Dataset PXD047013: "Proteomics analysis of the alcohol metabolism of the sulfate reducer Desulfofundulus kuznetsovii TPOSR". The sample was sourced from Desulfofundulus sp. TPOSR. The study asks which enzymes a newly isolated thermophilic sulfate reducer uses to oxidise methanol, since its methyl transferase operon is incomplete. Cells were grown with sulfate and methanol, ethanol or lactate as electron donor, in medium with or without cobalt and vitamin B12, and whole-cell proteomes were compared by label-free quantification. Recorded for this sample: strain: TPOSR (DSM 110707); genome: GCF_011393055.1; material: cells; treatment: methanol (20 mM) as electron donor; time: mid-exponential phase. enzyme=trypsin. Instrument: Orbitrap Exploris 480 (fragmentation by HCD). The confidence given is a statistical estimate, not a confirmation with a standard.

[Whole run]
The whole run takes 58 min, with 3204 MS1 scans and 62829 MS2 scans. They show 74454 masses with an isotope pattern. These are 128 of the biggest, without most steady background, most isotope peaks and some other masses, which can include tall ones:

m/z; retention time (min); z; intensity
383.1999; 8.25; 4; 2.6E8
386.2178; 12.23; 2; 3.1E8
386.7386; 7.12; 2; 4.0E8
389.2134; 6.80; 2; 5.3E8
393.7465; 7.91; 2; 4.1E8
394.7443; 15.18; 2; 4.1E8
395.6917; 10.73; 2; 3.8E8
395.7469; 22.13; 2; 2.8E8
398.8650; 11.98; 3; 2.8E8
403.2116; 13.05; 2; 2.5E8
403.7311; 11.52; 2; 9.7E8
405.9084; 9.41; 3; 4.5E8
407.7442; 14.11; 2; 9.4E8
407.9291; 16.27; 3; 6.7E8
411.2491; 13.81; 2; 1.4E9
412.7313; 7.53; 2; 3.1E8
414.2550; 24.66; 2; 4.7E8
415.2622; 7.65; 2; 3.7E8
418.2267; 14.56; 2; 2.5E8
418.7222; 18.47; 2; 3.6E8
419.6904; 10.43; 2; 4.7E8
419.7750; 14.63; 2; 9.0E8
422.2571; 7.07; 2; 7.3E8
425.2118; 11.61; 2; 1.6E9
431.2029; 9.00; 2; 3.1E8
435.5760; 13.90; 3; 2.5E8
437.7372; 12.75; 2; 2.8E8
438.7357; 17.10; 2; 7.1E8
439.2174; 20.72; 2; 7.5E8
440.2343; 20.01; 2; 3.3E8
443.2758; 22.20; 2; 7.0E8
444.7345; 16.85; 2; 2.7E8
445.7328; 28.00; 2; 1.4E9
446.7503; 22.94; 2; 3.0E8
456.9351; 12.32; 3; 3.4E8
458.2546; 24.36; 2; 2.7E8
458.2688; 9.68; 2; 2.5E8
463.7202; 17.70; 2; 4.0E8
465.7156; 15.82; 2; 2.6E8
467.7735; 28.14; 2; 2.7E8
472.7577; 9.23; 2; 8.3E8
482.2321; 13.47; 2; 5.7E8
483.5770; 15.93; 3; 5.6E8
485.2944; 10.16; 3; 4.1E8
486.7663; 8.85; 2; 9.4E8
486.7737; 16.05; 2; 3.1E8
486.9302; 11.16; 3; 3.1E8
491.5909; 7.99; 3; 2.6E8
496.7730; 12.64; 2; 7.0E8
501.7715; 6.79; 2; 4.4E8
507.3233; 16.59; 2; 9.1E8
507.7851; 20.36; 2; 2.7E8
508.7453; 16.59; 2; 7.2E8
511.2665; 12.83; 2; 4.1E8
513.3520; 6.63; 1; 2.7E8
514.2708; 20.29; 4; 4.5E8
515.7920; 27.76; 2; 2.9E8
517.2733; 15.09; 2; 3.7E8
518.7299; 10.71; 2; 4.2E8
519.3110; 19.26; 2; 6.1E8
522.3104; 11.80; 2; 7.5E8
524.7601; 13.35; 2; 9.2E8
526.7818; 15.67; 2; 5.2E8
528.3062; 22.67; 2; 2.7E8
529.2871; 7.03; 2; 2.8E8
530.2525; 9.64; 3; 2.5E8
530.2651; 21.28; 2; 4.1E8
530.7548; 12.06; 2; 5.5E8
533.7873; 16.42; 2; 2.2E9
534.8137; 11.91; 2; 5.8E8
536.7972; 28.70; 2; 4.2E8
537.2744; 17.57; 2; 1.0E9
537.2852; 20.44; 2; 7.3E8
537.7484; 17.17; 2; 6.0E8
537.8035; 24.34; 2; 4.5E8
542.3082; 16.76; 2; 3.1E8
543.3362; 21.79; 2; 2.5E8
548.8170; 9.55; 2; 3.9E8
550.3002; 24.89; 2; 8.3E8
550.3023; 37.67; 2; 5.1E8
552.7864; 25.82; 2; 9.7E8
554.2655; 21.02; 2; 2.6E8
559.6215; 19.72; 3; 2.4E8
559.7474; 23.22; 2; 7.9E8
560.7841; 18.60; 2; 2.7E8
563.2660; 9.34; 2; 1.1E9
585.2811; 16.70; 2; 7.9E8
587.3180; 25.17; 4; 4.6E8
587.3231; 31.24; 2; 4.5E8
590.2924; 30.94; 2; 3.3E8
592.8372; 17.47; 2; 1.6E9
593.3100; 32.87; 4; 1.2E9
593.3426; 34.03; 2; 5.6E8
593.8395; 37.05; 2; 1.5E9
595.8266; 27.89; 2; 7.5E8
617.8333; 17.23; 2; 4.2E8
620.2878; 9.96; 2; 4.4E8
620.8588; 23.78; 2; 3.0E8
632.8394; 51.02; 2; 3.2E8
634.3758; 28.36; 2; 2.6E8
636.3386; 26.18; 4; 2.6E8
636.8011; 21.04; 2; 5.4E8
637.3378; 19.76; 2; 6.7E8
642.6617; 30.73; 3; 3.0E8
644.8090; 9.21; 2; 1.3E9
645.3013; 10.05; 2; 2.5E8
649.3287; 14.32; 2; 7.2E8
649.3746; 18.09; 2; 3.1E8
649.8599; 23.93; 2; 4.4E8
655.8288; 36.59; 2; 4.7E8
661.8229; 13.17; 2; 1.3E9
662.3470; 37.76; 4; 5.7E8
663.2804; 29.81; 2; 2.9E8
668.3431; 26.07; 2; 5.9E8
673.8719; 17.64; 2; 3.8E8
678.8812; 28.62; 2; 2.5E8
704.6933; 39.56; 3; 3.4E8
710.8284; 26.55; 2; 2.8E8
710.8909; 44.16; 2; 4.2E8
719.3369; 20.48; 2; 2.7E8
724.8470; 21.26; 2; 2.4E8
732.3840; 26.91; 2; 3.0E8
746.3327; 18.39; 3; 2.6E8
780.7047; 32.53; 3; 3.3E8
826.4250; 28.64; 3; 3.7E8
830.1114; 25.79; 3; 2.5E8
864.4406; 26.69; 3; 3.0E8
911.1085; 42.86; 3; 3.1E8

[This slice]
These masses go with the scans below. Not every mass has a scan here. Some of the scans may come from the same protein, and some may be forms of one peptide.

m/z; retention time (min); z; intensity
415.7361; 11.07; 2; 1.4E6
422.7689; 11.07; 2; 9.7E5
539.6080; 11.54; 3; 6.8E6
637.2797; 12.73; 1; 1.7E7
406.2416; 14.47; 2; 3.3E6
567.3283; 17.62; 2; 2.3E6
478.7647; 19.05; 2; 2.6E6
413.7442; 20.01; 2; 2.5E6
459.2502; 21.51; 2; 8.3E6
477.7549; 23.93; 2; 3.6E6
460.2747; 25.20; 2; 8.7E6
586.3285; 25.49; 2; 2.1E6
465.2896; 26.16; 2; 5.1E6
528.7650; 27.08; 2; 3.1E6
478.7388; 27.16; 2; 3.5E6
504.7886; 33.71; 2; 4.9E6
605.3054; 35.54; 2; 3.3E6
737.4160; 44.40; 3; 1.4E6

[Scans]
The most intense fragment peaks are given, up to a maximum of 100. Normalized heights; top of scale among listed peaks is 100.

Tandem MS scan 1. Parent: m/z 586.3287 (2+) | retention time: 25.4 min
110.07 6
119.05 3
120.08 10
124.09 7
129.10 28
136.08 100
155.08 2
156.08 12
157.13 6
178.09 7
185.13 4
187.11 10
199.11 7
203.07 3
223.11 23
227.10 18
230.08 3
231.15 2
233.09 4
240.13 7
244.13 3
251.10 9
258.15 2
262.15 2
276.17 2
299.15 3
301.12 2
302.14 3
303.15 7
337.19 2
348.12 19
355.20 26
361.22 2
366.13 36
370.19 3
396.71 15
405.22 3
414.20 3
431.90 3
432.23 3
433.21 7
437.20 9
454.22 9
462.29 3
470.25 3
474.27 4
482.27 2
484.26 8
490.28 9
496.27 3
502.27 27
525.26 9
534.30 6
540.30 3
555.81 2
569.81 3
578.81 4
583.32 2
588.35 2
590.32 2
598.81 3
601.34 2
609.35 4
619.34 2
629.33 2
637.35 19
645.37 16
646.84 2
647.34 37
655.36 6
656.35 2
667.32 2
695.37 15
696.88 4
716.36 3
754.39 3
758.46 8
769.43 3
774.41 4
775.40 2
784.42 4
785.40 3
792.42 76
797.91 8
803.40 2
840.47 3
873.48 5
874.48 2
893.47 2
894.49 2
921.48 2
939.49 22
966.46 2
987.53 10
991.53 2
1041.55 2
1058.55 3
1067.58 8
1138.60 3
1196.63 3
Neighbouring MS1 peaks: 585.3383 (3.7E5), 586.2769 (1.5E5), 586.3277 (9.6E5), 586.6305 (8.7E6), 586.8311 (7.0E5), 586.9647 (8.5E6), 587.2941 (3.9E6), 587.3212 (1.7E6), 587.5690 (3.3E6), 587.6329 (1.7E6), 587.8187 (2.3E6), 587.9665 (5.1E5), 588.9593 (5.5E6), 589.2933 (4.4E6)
Peak assignments:
* 262.15 = y2 +SR
* 361.22 = y3 +V
* 588.35 = y5 +NL
* 645.37 = y6 +G
* 758.46 = y7 +L
* 873.48 = y8 +D
* 987.53 = y9 +N
* 185.13 = b2 +LA
* 414.20 = b4 +ND
* 157.13 = a2
Interpretation: LANDLGNLVSR
Chance of being right: 0.90
Source protein: Methionine--tRNA ligase (metG, A0A1M6HVC8, Desulfofundulus thermosubterraneus)

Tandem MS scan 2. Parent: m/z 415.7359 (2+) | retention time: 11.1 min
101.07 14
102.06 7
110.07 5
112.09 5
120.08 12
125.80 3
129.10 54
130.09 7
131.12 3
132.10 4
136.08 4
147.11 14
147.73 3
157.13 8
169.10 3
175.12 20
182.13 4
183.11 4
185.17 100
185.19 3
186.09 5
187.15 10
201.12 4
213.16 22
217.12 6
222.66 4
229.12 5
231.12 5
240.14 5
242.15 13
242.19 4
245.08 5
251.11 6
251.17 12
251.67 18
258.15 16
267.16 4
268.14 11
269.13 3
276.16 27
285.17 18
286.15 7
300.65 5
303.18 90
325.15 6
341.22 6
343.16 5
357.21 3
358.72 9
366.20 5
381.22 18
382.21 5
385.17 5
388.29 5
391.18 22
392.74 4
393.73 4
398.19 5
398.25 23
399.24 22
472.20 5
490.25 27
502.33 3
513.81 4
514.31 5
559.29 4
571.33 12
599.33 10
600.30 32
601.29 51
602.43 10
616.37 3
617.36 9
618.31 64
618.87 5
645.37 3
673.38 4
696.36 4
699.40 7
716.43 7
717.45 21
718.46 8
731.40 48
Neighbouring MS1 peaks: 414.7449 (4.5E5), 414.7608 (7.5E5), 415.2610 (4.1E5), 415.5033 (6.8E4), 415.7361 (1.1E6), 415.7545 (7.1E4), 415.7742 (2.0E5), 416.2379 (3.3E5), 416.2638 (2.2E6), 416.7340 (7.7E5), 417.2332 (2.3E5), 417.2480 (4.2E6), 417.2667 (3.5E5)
Peak assignments:
* 147.11 = y1 +K
* 276.16 = y2 +E
* 391.18 = y3 +D
* 490.25 = y4 +V
* 618.31 = y5 +Q
* 731.40 = y6 +L
* 366.20 = y6^2+
* 213.16 = b2 +VL
* 341.22 = b3 +Q
* 129.10 = y1-18
* 130.09 = y1-17
* 258.15 = y2-18
* 600.30 = y5-18
* 601.29 = y5-17
* 300.65 = y5-18^2+
* 185.17 = a2
* 242.15 = internal LQ
* 245.08 = internal DE
* 343.16 = internal QVD
* 472.20 = internal QVDE
* 101.07 = imm. Q
* 102.06 = imm. E
Interpretation: VLQVDEK
Chance of being right: 0.99
Source protein: Uncharacterized protein, PH0010 family/AmmeMemoRadiSam system protein A/AmmeMemoRadiSam system protein B (SAMN02745219_01822, A0A1M6GT29, Desulfofundulus thermosubterraneus)

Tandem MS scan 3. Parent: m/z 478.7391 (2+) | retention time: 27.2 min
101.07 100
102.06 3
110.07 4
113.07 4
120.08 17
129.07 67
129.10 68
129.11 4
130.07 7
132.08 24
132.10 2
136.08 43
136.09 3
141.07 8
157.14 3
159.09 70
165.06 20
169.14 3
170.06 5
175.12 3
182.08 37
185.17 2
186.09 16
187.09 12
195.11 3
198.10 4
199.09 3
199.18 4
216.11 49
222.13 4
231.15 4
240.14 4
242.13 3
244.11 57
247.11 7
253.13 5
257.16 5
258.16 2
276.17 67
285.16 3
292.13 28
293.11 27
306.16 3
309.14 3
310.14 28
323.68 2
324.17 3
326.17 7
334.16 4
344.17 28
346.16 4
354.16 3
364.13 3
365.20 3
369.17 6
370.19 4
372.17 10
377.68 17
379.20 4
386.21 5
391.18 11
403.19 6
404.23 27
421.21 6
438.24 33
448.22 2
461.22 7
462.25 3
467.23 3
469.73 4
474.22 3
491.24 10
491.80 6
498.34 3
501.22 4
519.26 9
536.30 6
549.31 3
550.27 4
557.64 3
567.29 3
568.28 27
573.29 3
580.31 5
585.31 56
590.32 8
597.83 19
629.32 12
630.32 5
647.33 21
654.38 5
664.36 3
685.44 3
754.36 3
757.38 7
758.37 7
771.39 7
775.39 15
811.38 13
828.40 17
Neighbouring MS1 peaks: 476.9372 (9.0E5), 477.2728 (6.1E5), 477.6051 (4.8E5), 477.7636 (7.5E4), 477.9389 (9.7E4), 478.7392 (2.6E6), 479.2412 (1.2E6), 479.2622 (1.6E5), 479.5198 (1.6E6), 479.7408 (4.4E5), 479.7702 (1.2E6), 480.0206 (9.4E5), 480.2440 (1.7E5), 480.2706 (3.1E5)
Peak assignments:
* 182.08 = y1 +Y
* 310.14 = y2 +Q
* 438.24 = y3 +K
* 585.31 = y4 +F
* 771.39 = y5 +W
* 828.40 = y6 +G
* 129.07 = b2 +GA
* 186.09 = b3 +G
* 372.17 = b4 +W
* 647.33 = b6 +FK
* 324.17 = b6^2+
* 775.39 = b7 +Q
* 292.13 = y2-18
* 293.11 = y2-17
* 421.21 = y3-17
* 567.29 = y4-18
* 568.28 = y4-17
* 754.36 = y5-17
* 377.68 = y5-17^2+
* 811.38 = y6-17
* 354.16 = b4-18
* 501.22 = b5-18
* 629.32 = b6-18
* 757.38 = b7-18
* 758.37 = b7-17
* 379.20 = b7-18^2+
* 101.07 = a2
* 344.17 = a4
* 469.73 = parent-18^2+
* 216.11 = internal GW-28
* 244.11 = internal GW
* 257.16 = internal KQ
* 276.17 = internal FK
* 306.16 = internal WF-28
* 334.16 = internal WF
* 391.18 = internal GWF
* 404.23 = internal FKQ
* 462.25 = internal WFK
* 590.32 = internal WFKQ
* 120.08 = imm. F
* 136.08 = imm. Y
* 159.09 = imm. W
Interpretation: GAGWFKQY
Chance of being right: 0.99
Source protein: NADH-quinone oxidoreductase subunit F (SAMN02745219_02957, A0A1M6KRM0, Desulfofundulus thermosubterraneus)

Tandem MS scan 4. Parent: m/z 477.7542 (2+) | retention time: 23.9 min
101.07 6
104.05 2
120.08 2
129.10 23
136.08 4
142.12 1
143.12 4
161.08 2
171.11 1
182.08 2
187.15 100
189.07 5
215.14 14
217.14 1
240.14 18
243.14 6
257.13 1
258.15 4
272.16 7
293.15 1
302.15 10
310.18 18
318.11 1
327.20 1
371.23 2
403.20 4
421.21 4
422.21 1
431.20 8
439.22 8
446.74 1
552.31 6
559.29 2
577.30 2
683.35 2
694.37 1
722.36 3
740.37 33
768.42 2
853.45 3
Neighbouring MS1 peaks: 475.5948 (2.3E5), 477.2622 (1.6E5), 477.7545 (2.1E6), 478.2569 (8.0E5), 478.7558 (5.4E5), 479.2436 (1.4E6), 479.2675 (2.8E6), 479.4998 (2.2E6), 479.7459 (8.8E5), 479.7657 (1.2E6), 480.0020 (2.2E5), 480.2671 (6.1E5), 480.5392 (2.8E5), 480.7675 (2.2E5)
Peak assignments:
* 182.08 = y1 +Y
* 310.18 = y2 +K
* 439.22 = y3 +E
* 552.31 = y4 +I
* 683.35 = y5 +M
* 740.37 = y6 +G
* 853.45 = y7 +L
* 215.14 = b2 +TL
* 272.16 = b3 +G
* 403.20 = b4 +M
* 293.15 = y2-17
* 421.21 = y3-18
* 722.36 = y6-18
* 187.15 = a2
* 143.12 = internal LG-28
* 161.08 = internal GM-28
* 171.11 = internal LG
* 189.07 = internal GM
* 240.14 = internal EK-18
* 243.14 = internal IE
* 258.15 = internal EK
* 302.15 = internal LGM
* 371.23 = internal IEK
* 431.20 = internal GMIE
* 104.05 = imm. M
* 136.08 = imm. Y
Interpretation: TLGMIEKY
Chance of being right: 0.99
Source protein: Methionine--tRNA ligase (metG, A0A1M6HVC8, Desulfofundulus thermosubterraneus)

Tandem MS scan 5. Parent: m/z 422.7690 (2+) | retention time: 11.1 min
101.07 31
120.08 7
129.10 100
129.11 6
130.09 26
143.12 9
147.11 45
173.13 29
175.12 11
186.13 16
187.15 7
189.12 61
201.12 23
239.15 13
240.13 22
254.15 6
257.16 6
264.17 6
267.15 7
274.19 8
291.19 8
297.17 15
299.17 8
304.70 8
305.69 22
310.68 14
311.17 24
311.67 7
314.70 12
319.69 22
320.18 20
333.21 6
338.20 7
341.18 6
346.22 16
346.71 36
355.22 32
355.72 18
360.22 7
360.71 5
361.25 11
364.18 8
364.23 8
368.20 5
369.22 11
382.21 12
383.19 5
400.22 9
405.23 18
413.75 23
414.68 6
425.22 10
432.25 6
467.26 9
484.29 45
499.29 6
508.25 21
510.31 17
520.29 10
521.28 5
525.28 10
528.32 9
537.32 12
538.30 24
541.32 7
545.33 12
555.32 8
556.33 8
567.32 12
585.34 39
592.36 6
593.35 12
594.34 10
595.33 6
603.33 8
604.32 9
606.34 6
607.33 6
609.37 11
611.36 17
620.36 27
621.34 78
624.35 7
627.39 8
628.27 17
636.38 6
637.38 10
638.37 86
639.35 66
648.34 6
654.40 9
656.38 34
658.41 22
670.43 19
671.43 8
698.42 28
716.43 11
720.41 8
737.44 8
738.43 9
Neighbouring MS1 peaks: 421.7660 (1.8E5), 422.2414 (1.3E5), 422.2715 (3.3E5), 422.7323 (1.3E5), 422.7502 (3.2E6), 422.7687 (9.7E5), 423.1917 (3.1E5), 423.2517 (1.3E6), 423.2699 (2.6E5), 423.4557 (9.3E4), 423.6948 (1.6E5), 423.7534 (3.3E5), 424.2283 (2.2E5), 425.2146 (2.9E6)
Peak assignments:
* 147.11 = y1 +K
* 361.25 = y3 +TL
* 716.43 = y6 +QLN
* 257.16 = b2 +KQ
* 484.29 = b4 +LN
* 585.34 = b5 +T
* 698.42 = b6 +L
* 129.10 = y1-18
* 130.09 = y1-17
* 239.15 = b2-18
* 240.13 = b2-17
* 467.26 = b4-17
* 567.32 = b5-18
* 101.07 = imm. Q
Interpretation: KQLNTLK
Chance of being right: 0.30
Source protein: DNA topoisomerase (topB, A0A6N7ITI0, Desulfofundulus thermobenzoicus), if the peptide is right

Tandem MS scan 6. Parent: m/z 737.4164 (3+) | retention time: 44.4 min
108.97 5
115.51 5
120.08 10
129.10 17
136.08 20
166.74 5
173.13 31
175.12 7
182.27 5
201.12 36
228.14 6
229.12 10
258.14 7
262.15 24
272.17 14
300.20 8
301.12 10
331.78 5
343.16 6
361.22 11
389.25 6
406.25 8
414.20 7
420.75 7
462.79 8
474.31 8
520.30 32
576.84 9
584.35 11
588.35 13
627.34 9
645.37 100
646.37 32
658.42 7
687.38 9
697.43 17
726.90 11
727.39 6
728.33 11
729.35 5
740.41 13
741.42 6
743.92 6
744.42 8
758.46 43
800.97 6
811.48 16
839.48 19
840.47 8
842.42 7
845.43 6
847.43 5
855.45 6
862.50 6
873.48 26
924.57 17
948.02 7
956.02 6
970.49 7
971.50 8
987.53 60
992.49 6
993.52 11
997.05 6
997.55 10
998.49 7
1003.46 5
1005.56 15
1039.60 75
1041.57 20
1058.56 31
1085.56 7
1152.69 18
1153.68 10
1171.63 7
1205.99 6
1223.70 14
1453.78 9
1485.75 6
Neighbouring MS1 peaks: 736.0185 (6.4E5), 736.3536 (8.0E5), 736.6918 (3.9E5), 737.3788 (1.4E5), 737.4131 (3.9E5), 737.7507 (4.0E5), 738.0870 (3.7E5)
Against scan 1, this peptide measures about 1038.58 Da heavier. Shared peaks include that scan's y2, y3, y5, y6, y7, y8 and y9. Moved by the same mass: scan 1's b2 to 1223.70 (b11 here).
Peak assignments:
* 175.12 = y1 +R
* 262.15 = y2 +S
* 361.22 = y3 +V
* 474.31 = y4 +L
* 588.35 = y5 +N
* 645.37 = y6 +G
* 758.46 = y7 +L
* 873.48 = y8 +D
* 987.53 = y9 +N
* 1058.56 = y10 +A
* 1171.63 = y11 +L
* 956.02 = y17^2+
* 1005.56 = y18^2+ +V
* 201.12 = b2 +SL
* 300.20 = b3 +V
* 584.35 = b5 +QR
* 697.43 = b6 +I
* 811.48 = b7 +N
* 406.25 = b7^2+
* 924.57 = b8 +I
* 462.79 = b8^2+
* 1039.60 = b9 +D
* 520.30 = b9^2+
* 1152.69 = b10 +L
* 576.84 = b10^2+
* 1223.70 = b11 +A
* 726.90 = b13^2+ +ND
* 741.42 = y7-17
* 970.49 = y9-17
* 997.05 = y18-17^2+
* 173.13 = a2
* 228.14 = internal VQ
* 229.12 = internal ID
* 301.12 = internal AND
* 343.16 = internal NID
* 971.50 = y9-17 isotope
* 997.55 = y18-17^2+ isotope
Interpretation: SLVQRINIDLANDLGNLVSR
Chance of being right: 0.99
Source protein: Methionine--tRNA ligase (metG, A0A1M6HVC8, Desulfofundulus thermosubterraneus)

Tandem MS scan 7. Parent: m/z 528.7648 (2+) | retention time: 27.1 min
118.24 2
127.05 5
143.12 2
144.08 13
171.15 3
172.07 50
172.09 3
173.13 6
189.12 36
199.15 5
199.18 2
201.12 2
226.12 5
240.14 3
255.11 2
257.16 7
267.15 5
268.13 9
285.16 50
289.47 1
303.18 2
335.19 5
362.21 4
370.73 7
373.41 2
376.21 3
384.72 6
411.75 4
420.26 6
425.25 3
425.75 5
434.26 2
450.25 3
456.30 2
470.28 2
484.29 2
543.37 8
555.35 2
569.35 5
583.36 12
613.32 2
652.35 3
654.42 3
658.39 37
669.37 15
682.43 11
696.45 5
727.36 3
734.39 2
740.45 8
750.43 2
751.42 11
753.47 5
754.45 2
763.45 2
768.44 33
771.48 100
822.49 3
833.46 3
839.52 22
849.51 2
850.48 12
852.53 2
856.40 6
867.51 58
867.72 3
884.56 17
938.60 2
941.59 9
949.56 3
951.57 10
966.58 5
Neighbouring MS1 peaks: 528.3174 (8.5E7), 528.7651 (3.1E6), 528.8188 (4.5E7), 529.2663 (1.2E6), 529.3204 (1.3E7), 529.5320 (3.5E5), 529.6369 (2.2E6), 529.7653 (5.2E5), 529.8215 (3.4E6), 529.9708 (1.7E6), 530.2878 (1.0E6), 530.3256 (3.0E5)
Peak assignments:
* 303.18 = y3 +AGR
* 450.25 = y4 +F
* 613.32 = y5 +Y
* 727.36 = y6 +N
* 856.40 = y7 +E
* 201.12 = b2 +SL
* 173.13 = a2
Interpretation: SLENYFAGR
Chance of being right: 0.90
Source protein: Uncharacterized protein, PH0010 family/AmmeMemoRadiSam system protein A/AmmeMemoRadiSam system protein B (SAMN02745219_01822, A0A1M6GT29, Desulfofundulus thermosubterraneus)

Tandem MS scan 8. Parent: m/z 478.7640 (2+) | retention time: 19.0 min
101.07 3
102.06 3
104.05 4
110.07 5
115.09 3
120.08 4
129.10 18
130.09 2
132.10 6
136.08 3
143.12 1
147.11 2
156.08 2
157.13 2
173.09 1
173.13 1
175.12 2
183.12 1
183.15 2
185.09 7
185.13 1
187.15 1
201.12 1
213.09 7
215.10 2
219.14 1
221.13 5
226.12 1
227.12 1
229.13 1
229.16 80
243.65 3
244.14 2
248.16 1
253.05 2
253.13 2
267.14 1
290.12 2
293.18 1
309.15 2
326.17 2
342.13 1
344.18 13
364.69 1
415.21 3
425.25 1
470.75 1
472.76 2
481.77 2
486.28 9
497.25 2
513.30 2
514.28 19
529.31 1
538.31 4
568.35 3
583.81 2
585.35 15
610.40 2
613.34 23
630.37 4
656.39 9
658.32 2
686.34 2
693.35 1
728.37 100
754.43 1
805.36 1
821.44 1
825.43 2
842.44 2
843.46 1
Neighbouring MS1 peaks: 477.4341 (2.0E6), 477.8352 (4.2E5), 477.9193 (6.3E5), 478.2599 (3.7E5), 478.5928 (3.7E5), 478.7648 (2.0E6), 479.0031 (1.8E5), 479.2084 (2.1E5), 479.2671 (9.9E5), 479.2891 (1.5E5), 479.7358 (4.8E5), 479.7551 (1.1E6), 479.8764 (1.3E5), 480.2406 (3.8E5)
Peak assignments:
* 132.10 = y1 +L
* 229.16 = y2 +P
* 344.18 = y3 +D
* 244.14 = b2 +SR
* 415.21 = b4 +GN
* 514.28 = b5 +V
* 613.34 = b6 +V
* 728.37 = b7 +D
* 364.69 = b7^2+
* 326.17 = y3-18
* 227.12 = b2-17
* 497.25 = b5-17
* 486.28 = a5
* 585.35 = a6
* 185.09 = internal DP-28
* 213.09 = internal DP
* 215.10 = internal VD
Interpretation: SRGNVVDPL
Chance of being right: 0.99
Source protein: a variant or close relative of Methionine--tRNA ligase (metG, A0A1M6HVC8, Desulfofundulus thermosubterraneus)

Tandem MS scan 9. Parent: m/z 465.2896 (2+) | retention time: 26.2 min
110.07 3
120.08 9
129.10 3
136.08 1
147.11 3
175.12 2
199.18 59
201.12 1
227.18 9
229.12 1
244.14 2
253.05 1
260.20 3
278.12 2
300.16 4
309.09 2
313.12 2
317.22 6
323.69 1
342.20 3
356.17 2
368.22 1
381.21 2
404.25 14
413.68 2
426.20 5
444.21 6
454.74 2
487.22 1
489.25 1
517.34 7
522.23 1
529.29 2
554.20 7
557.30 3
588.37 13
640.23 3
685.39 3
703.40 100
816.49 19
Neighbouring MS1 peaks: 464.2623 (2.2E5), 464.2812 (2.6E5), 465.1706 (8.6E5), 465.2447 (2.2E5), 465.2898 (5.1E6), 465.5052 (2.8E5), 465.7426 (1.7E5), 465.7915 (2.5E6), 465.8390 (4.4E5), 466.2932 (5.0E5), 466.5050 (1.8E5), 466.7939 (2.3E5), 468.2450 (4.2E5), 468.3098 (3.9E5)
Peak assignments:
* 147.11 = y1 +K
* 260.20 = y2 +L
* 317.22 = y3 +G
* 404.25 = y4 +S
* 517.34 = y5 +I
* 588.37 = y6 +A
* 703.40 = y7 +D
* 816.49 = y8 +I
* 227.18 = b2 +LI
* 342.20 = b3 +D
* 129.10 = y1-18
* 685.39 = y7-18
* 199.18 = a2
* 201.12 = internal IS
* 229.12 = internal ID
* 300.16 = internal IDA
Interpretation: LIDAISGLK
Chance of being right: 0.99
Source protein: DUF499 domain-containing protein (GFC01_12375, A0A6N7ISI3, Desulfofundulus thermobenzoicus)

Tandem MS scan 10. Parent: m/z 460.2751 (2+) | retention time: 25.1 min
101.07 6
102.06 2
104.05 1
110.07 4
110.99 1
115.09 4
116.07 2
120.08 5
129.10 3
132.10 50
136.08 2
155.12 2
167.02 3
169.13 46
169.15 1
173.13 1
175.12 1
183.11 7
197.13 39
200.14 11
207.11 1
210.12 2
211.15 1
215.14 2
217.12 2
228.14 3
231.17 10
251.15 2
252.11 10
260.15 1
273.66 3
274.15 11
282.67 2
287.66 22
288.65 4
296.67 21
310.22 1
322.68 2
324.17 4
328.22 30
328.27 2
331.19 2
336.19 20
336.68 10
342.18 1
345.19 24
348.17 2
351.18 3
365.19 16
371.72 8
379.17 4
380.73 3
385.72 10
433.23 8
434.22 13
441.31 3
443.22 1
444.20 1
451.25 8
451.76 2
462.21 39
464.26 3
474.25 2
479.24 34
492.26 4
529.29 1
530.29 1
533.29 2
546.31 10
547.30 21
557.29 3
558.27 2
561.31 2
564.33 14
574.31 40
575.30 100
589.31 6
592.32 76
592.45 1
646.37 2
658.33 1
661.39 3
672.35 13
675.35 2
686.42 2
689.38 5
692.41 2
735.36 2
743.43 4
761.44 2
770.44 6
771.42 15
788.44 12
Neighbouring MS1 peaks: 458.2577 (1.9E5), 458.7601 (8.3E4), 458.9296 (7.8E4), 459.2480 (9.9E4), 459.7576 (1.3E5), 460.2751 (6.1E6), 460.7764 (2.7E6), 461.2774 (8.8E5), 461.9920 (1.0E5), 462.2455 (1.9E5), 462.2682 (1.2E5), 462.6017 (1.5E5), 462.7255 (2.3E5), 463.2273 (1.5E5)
Peak assignments:
* 231.17 = y2 +LV
* 328.22 = y3 +P
* 441.31 = y4 +L
* 692.41 = y6 +NH
* 228.14 = b2 +QV
* 342.18 = b3 +N
* 479.24 = b4 +H
* 592.32 = b5 +L
* 296.67 = b5^2+
* 689.38 = b6 +P
* 345.19 = b6^2+
* 310.22 = y3-18
* 210.12 = b2-18
* 324.17 = b3-18
* 462.21 = b4-17
* 574.31 = b5-18
* 575.30 = b5-17
* 287.66 = b5-18^2+
* 672.35 = b6-17
* 336.19 = b6-18^2+
* 101.07 = a1
* 200.14 = a2
* 564.33 = a5
* 451.76 = parent-17^2+
* 211.15 = internal LP
* 251.15 = internal HL
* 252.11 = internal NH
* 351.18 = internal VNH
* 365.19 = internal NHL
* 464.26 = internal VNHL
* 110.07 = imm. H
Interpretation: QVNHLPLV
Chance of being right: 0.50
Other contenders: VQNHLPLV (prob. 0.25)

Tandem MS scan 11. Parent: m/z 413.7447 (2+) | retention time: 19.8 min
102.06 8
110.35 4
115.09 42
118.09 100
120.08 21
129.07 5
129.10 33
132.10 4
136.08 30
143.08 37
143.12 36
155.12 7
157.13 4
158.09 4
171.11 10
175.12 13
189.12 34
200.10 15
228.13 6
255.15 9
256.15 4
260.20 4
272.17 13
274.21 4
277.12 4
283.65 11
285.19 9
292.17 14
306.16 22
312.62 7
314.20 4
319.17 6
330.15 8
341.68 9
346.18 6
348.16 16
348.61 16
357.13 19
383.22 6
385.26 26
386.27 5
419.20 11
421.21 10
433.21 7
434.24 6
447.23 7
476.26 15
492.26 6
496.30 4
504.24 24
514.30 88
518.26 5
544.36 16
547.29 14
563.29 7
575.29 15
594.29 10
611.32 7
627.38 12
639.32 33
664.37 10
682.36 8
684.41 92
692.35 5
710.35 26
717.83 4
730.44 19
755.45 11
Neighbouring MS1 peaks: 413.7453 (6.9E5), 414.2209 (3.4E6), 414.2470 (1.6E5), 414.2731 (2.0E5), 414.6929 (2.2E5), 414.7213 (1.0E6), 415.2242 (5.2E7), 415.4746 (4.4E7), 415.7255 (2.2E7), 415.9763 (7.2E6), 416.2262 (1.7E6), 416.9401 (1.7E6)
Peak assignments:
* 175.12 = y1 +R
* 272.17 = y2 +P
* 385.26 = y3 +L
* 514.30 = y4 +E
* 627.38 = y5 +I
* 314.20 = y5^2+
* 684.41 = y6 +G
* 755.45 = y7 +A
* 143.08 = b2 +AA
* 200.10 = b3 +G
* 158.09 = y1-17
* 255.15 = y2-17
* 496.30 = y4-18
* 115.09 = a2
* 102.06 = imm. E
Interpretation: AAGIELPR
Chance of being right: 0.99
Source protein: a variant or close relative of Methionine--tRNA ligase (metG, A0A1M6HVC8, Desulfofundulus thermosubterraneus)

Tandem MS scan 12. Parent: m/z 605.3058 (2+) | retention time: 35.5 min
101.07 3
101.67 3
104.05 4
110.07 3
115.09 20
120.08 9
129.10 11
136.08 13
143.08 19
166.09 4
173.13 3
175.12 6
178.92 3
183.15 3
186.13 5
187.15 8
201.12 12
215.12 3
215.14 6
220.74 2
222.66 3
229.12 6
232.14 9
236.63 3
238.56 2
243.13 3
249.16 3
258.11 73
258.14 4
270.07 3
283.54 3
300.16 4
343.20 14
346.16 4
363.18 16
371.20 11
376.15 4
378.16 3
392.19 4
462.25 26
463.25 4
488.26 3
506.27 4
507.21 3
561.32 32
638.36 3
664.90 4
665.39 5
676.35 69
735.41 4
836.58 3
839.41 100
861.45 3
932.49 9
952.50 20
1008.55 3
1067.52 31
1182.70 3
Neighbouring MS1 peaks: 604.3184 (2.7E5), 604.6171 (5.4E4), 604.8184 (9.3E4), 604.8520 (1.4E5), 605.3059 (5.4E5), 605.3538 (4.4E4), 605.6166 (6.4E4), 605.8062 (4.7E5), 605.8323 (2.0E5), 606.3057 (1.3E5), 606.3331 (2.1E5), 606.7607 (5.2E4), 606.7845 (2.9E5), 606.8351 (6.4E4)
Peak assignments:
* 175.12 = y1 +R
* 232.14 = y2 +G
* 363.18 = y3 +M
* 462.25 = y4 +V
* 561.32 = y5 +V
* 676.35 = y6 +D
* 839.41 = y7 +Y
* 952.50 = y8 +L
* 1067.52 = y9 +D
* 143.08 = b2 +AA
* 258.11 = b3 +D
* 371.20 = b4 +L
* 215.12 = y2-17
* 346.16 = y3-17
* 115.09 = a2
* 343.20 = a4
* 201.12 = internal DL-28
* 229.12 = internal DL
* 300.16 = internal ADL
* 392.19 = internal DLY
* 104.05 = imm. M
* 136.08 = imm. Y
Interpretation: AADLYDVVMGR
Chance of being right: 0.99
Source protein: DUF499 domain-containing protein (GFC01_12375, A0A6N7ISI3, Desulfofundulus thermobenzoicus)

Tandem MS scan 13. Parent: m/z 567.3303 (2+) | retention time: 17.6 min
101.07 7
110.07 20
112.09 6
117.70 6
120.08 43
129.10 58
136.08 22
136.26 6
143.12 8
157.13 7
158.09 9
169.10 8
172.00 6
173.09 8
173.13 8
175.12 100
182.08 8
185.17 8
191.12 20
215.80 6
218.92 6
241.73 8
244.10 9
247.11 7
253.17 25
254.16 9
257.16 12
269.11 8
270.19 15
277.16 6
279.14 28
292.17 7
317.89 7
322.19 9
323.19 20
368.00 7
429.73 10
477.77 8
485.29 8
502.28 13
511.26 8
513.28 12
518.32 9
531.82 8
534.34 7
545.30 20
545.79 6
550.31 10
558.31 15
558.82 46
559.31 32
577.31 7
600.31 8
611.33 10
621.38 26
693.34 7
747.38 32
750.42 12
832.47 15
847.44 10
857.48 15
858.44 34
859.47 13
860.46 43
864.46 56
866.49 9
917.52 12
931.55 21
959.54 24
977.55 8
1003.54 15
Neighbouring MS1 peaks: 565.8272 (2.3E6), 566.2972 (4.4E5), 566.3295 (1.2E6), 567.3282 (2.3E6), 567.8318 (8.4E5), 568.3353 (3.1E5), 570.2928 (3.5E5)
Peak assignments:
* 175.12 = y1 +R
* 534.34 = y4 +FLV
* 621.38 = y5 +S
* 750.42 = y6 +E
* 864.46 = y7 +N
* 270.19 = b2 +LR
* 513.28 = b4 +NE
* 600.31 = b5 +S
* 747.38 = b6 +F
* 860.46 = b7 +L
* 959.54 = b8 +V
* 158.09 = y1-17
* 257.16 = y2-17
* 847.44 = y7-17
* 1003.54 = y8-17
* 502.28 = y8-17^2+
* 253.17 = b2-17
* 485.29 = a4
* 832.47 = a7
* 558.31 = parent-18^2+
* 558.82 = parent-17^2+
* 244.10 = internal NE
* 112.09 = imm. R-17
* 120.08 = imm. F
Interpretation: LRNESFLVR
Chance of being right: 0.99
Source protein: Uncharacterized protein, PH0010 family/AmmeMemoRadiSam system protein A/AmmeMemoRadiSam system protein B (SAMN02745219_01822, A0A1M6GT29, Desulfofundulus thermosubterraneus)

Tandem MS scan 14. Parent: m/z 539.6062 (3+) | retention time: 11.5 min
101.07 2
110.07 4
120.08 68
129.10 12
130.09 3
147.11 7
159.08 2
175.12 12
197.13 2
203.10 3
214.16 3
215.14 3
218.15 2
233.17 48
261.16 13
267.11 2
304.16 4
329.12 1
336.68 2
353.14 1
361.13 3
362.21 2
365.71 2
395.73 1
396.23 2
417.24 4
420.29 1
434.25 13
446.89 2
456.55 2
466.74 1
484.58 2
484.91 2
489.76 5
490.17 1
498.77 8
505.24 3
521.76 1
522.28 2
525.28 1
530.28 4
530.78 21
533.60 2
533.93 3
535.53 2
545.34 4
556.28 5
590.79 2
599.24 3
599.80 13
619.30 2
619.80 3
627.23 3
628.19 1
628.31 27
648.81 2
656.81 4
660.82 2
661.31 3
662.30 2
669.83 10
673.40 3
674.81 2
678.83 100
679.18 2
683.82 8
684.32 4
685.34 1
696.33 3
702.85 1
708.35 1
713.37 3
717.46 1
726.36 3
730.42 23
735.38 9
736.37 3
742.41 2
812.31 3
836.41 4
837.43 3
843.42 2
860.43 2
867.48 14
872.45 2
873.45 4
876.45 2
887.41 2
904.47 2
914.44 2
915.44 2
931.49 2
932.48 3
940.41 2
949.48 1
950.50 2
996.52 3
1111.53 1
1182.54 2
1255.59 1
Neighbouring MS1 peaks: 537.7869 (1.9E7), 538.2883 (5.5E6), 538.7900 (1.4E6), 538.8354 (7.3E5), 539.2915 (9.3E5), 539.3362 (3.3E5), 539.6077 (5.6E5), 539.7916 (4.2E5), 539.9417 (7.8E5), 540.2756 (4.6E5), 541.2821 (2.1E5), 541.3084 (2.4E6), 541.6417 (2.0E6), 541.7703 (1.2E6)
Peak assignments:
* 175.12 = y1 +R
* 304.16 = y2 +E
* 417.24 = y3 +I
* 545.34 = y4 +K
* 673.40 = y5 +Q
* 730.42 = y6 +G
* 365.71 = y6^2+
* 867.48 = y7 +H
* 434.25 = y7^2+
* 996.52 = y8 +E
* 498.77 = y8^2+
* 1111.53 = y9 +D
* 556.28 = y9^2+
* 599.80 = y10^2+ +S
* 1255.59 = y11 +G
* 628.31 = y11^2+
* 678.83 = y12^2+ +T
* 735.38 = y13^2+ +L
* 261.16 = b2 +FL
* 362.21 = b3 +T
* 887.41 = b8
* 489.76 = y8-18^2+
* 590.79 = y10-18^2+
* 619.30 = y11-18^2+
* 619.80 = y11-17^2+
* 669.83 = y12-18^2+
* 726.36 = y13-18^2+
* 1182.54 = b11-18
* 648.81 = b12-17^2+
* 233.17 = a2
* 533.60 = parent-18^3+
* 533.93 = parent-17^3+
* 159.08 = internal TG
* 197.13 = internal LT-18
* 215.14 = internal LT
* 267.11 = internal EH
* 361.13 = internal TGSD
* 101.07 = imm. Q
* 110.07 = imm. H
* 120.08 = imm. F
Interpretation: FLTGSDEHGQKIER
Chance of being right: 0.99
Source protein: Methionine--tRNA ligase (metG, A0A1M6HVC8, Desulfofundulus thermosubterraneus)

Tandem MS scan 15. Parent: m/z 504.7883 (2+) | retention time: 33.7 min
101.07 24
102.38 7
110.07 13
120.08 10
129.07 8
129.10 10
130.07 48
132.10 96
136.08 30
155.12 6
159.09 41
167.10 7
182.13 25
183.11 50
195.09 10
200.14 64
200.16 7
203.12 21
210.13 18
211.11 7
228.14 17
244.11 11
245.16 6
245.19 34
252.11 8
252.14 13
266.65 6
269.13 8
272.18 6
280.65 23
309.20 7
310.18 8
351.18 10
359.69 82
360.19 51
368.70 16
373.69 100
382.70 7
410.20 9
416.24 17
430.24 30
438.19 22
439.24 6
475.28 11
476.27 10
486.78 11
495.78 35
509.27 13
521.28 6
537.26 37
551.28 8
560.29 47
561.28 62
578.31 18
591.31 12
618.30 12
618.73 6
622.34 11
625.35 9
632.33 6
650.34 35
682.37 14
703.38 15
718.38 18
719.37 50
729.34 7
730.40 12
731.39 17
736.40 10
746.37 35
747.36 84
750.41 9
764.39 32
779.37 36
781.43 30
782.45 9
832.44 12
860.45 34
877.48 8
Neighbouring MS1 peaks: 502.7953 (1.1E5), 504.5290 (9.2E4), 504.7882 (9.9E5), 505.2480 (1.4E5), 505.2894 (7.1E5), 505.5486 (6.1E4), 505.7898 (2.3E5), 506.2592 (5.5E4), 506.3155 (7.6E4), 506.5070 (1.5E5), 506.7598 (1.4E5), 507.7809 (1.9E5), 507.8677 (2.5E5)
Peak assignments:
* 132.10 = y1 +L
* 245.19 = y2 +L
* 625.35 = y5 +HGW
* 682.37 = y6 +G
* 781.43 = y7 +V
* 228.14 = b2 +QV
* 521.28 = b5 +VGH
* 578.31 = b6 +G
* 764.39 = b7 +W
* 382.70 = b7^2+
* 877.48 = b8 +L
* 439.24 = b8^2+
* 210.13 = b2-18
* 211.11 = b2-17
* 309.20 = b3-18
* 310.18 = b3-17
* 252.14 = b5-18^2+
* 560.29 = b6-18
* 561.28 = b6-17
* 280.65 = b6-18^2+
* 746.37 = b7-18
* 747.36 = b7-17
* 373.69 = b7-18^2+
* 860.45 = b8-17
* 430.24 = b8-18^2+
* 101.07 = a1
* 200.14 = a2
* 736.40 = a7
* 495.78 = parent-18^2+
* 167.10 = internal GH-28
* 195.09 = internal GH
* 244.11 = internal GW
* 252.11 = internal GHG
* 351.18 = internal VGHG
* 438.19 = internal GHGW
* 110.07 = imm. H
* 159.09 = imm. W
Interpretation: QVVGHGWLL
Chance of being right: 0.99
Source protein: Methionine--tRNA ligase (metG, A0A1M6HVC8, Desulfofundulus thermosubterraneus)

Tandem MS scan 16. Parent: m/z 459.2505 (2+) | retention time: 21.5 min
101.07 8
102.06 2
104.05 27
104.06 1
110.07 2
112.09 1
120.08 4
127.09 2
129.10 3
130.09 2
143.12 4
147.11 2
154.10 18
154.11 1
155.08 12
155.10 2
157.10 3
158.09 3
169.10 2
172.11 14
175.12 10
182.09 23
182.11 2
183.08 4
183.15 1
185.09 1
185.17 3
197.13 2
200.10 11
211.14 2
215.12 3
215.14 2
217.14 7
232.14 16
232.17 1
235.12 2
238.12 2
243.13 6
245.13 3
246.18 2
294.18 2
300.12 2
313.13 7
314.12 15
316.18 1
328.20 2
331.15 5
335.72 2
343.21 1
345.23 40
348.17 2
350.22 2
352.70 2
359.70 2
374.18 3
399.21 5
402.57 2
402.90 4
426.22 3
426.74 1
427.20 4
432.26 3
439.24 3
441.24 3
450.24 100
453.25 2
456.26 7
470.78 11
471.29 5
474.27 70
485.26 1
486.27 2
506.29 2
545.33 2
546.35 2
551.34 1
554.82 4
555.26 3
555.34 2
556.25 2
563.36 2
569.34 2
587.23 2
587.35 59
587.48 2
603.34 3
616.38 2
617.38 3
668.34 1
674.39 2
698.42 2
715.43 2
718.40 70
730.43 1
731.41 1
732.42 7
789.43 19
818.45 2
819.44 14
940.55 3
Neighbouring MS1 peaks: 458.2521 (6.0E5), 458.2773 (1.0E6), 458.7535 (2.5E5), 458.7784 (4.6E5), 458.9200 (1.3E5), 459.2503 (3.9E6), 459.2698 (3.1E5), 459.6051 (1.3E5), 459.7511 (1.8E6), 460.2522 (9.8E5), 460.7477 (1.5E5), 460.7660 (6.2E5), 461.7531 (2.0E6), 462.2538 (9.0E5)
Peak assignments:
* 175.12 = y1 +R
* 232.14 = y2 +G
* 345.23 = y3 +L
* 474.27 = y4 +E
* 587.35 = y5 +L
* 294.18 = y5^2+
* 718.40 = y6 +M
* 359.70 = y6^2+
* 789.43 = y7 +A
* 200.10 = b2 +QA
* 331.15 = b3 +M
* 158.09 = y1-17
* 215.12 = y2-17
* 328.20 = y3-17
* 456.26 = y4-18
* 569.34 = y5-18
* 182.09 = b2-18
* 183.08 = b2-17
* 313.13 = b3-18
* 314.12 = b3-17
* 426.22 = b4-18
* 427.20 = b4-17
* 555.26 = b5-18
* 101.07 = a1
* 172.11 = a2
* 450.24 = parent-18^2+
* 215.14 = internal LE-28
* 217.14 = internal ML-28
* 243.13 = internal LE
* 245.13 = internal ML
* 374.18 = internal MLE
* 102.06 = imm. E
* 104.05 = imm. M
* 112.09 = imm. R-17
Interpretation: QAMLELGR
Chance of being right: 0.99
Source protein: Uncharacterized protein, PH0010 family/AmmeMemoRadiSam system protein A/AmmeMemoRadiSam system protein B (SAMN02745219_01822, A0A1M6GT29, Desulfofundulus thermosubterraneus)

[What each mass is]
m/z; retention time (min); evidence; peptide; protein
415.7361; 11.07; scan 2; VLQVDEK; Uncharacterized protein, PH0010 family/AmmeMemoRadiSam system protein A/AmmeMemoRadiSam system protein B (A0A1M6GT29)
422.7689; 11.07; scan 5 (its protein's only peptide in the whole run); KQLNTLK (only a guess); topB, if the peptide is right (rests on one peptide)
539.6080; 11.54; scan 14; FLTGSDEHGQKIER; metG
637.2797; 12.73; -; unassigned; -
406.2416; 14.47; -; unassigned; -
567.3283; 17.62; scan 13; LRNESFLVR; Uncharacterized protein, PH0010 family/AmmeMemoRadiSam system protein A/AmmeMemoRadiSam system protein B (A0A1M6GT29)
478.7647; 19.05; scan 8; SRGNVVDPL; a variant or close relative of metG
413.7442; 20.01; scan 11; AAGIELPR; a variant or close relative of metG
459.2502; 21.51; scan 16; QAMLELGR; Uncharacterized protein, PH0010 family/AmmeMemoRadiSam system protein A/AmmeMemoRadiSam system protein B (A0A1M6GT29)
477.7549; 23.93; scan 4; TLGMIEKY; metG
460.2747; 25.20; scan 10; QVNHLPLV (only a guess); -
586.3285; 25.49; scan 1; LANDLGNLVSR; metG
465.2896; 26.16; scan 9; LIDAISGLK; DUF499 domain-containing protein (A0A6N7ISI3)
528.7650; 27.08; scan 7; SLENYFAGR; Uncharacterized protein, PH0010 family/AmmeMemoRadiSam system protein A/AmmeMemoRadiSam system protein B (A0A1M6GT29)
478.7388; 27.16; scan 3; GAGWFKQY; NADH-quinone oxidoreductase subunit F (A0A1M6KRM0)
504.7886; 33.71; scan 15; QVVGHGWLL; metG
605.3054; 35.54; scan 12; AADLYDVVMGR; DUF499 domain-containing protein (A0A6N7ISI3)
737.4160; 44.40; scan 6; SLVQRINIDLANDLGNLVSR; metG

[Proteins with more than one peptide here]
- Scans 1, 4, 6, 8, 11, 14 and 15: 7 peptides of Methionine--tRNA ligase (metG, A0A1M6HVC8, Desulfofundulus thermosubterraneus) or of its close relatives.
- Scans 2, 7, 13 and 16: 4 peptides of Uncharacterized protein, PH0010 family/AmmeMemoRadiSam system protein A/AmmeMemoRadiSam system protein B (SAMN02745219_01822, A0A1M6GT29, Desulfofundulus thermosubterraneus). These scans cover residues 32-39, 108-114, 297-305 and 310-318 of its 467 residues.
- Scans 9 and 12: 2 peptides of DUF499 domain-containing protein (GFC01_12375, A0A6N7ISI3, Desulfofundulus thermobenzoicus). These scans cover residues 30-40 and 558-566 of its 1104 residues.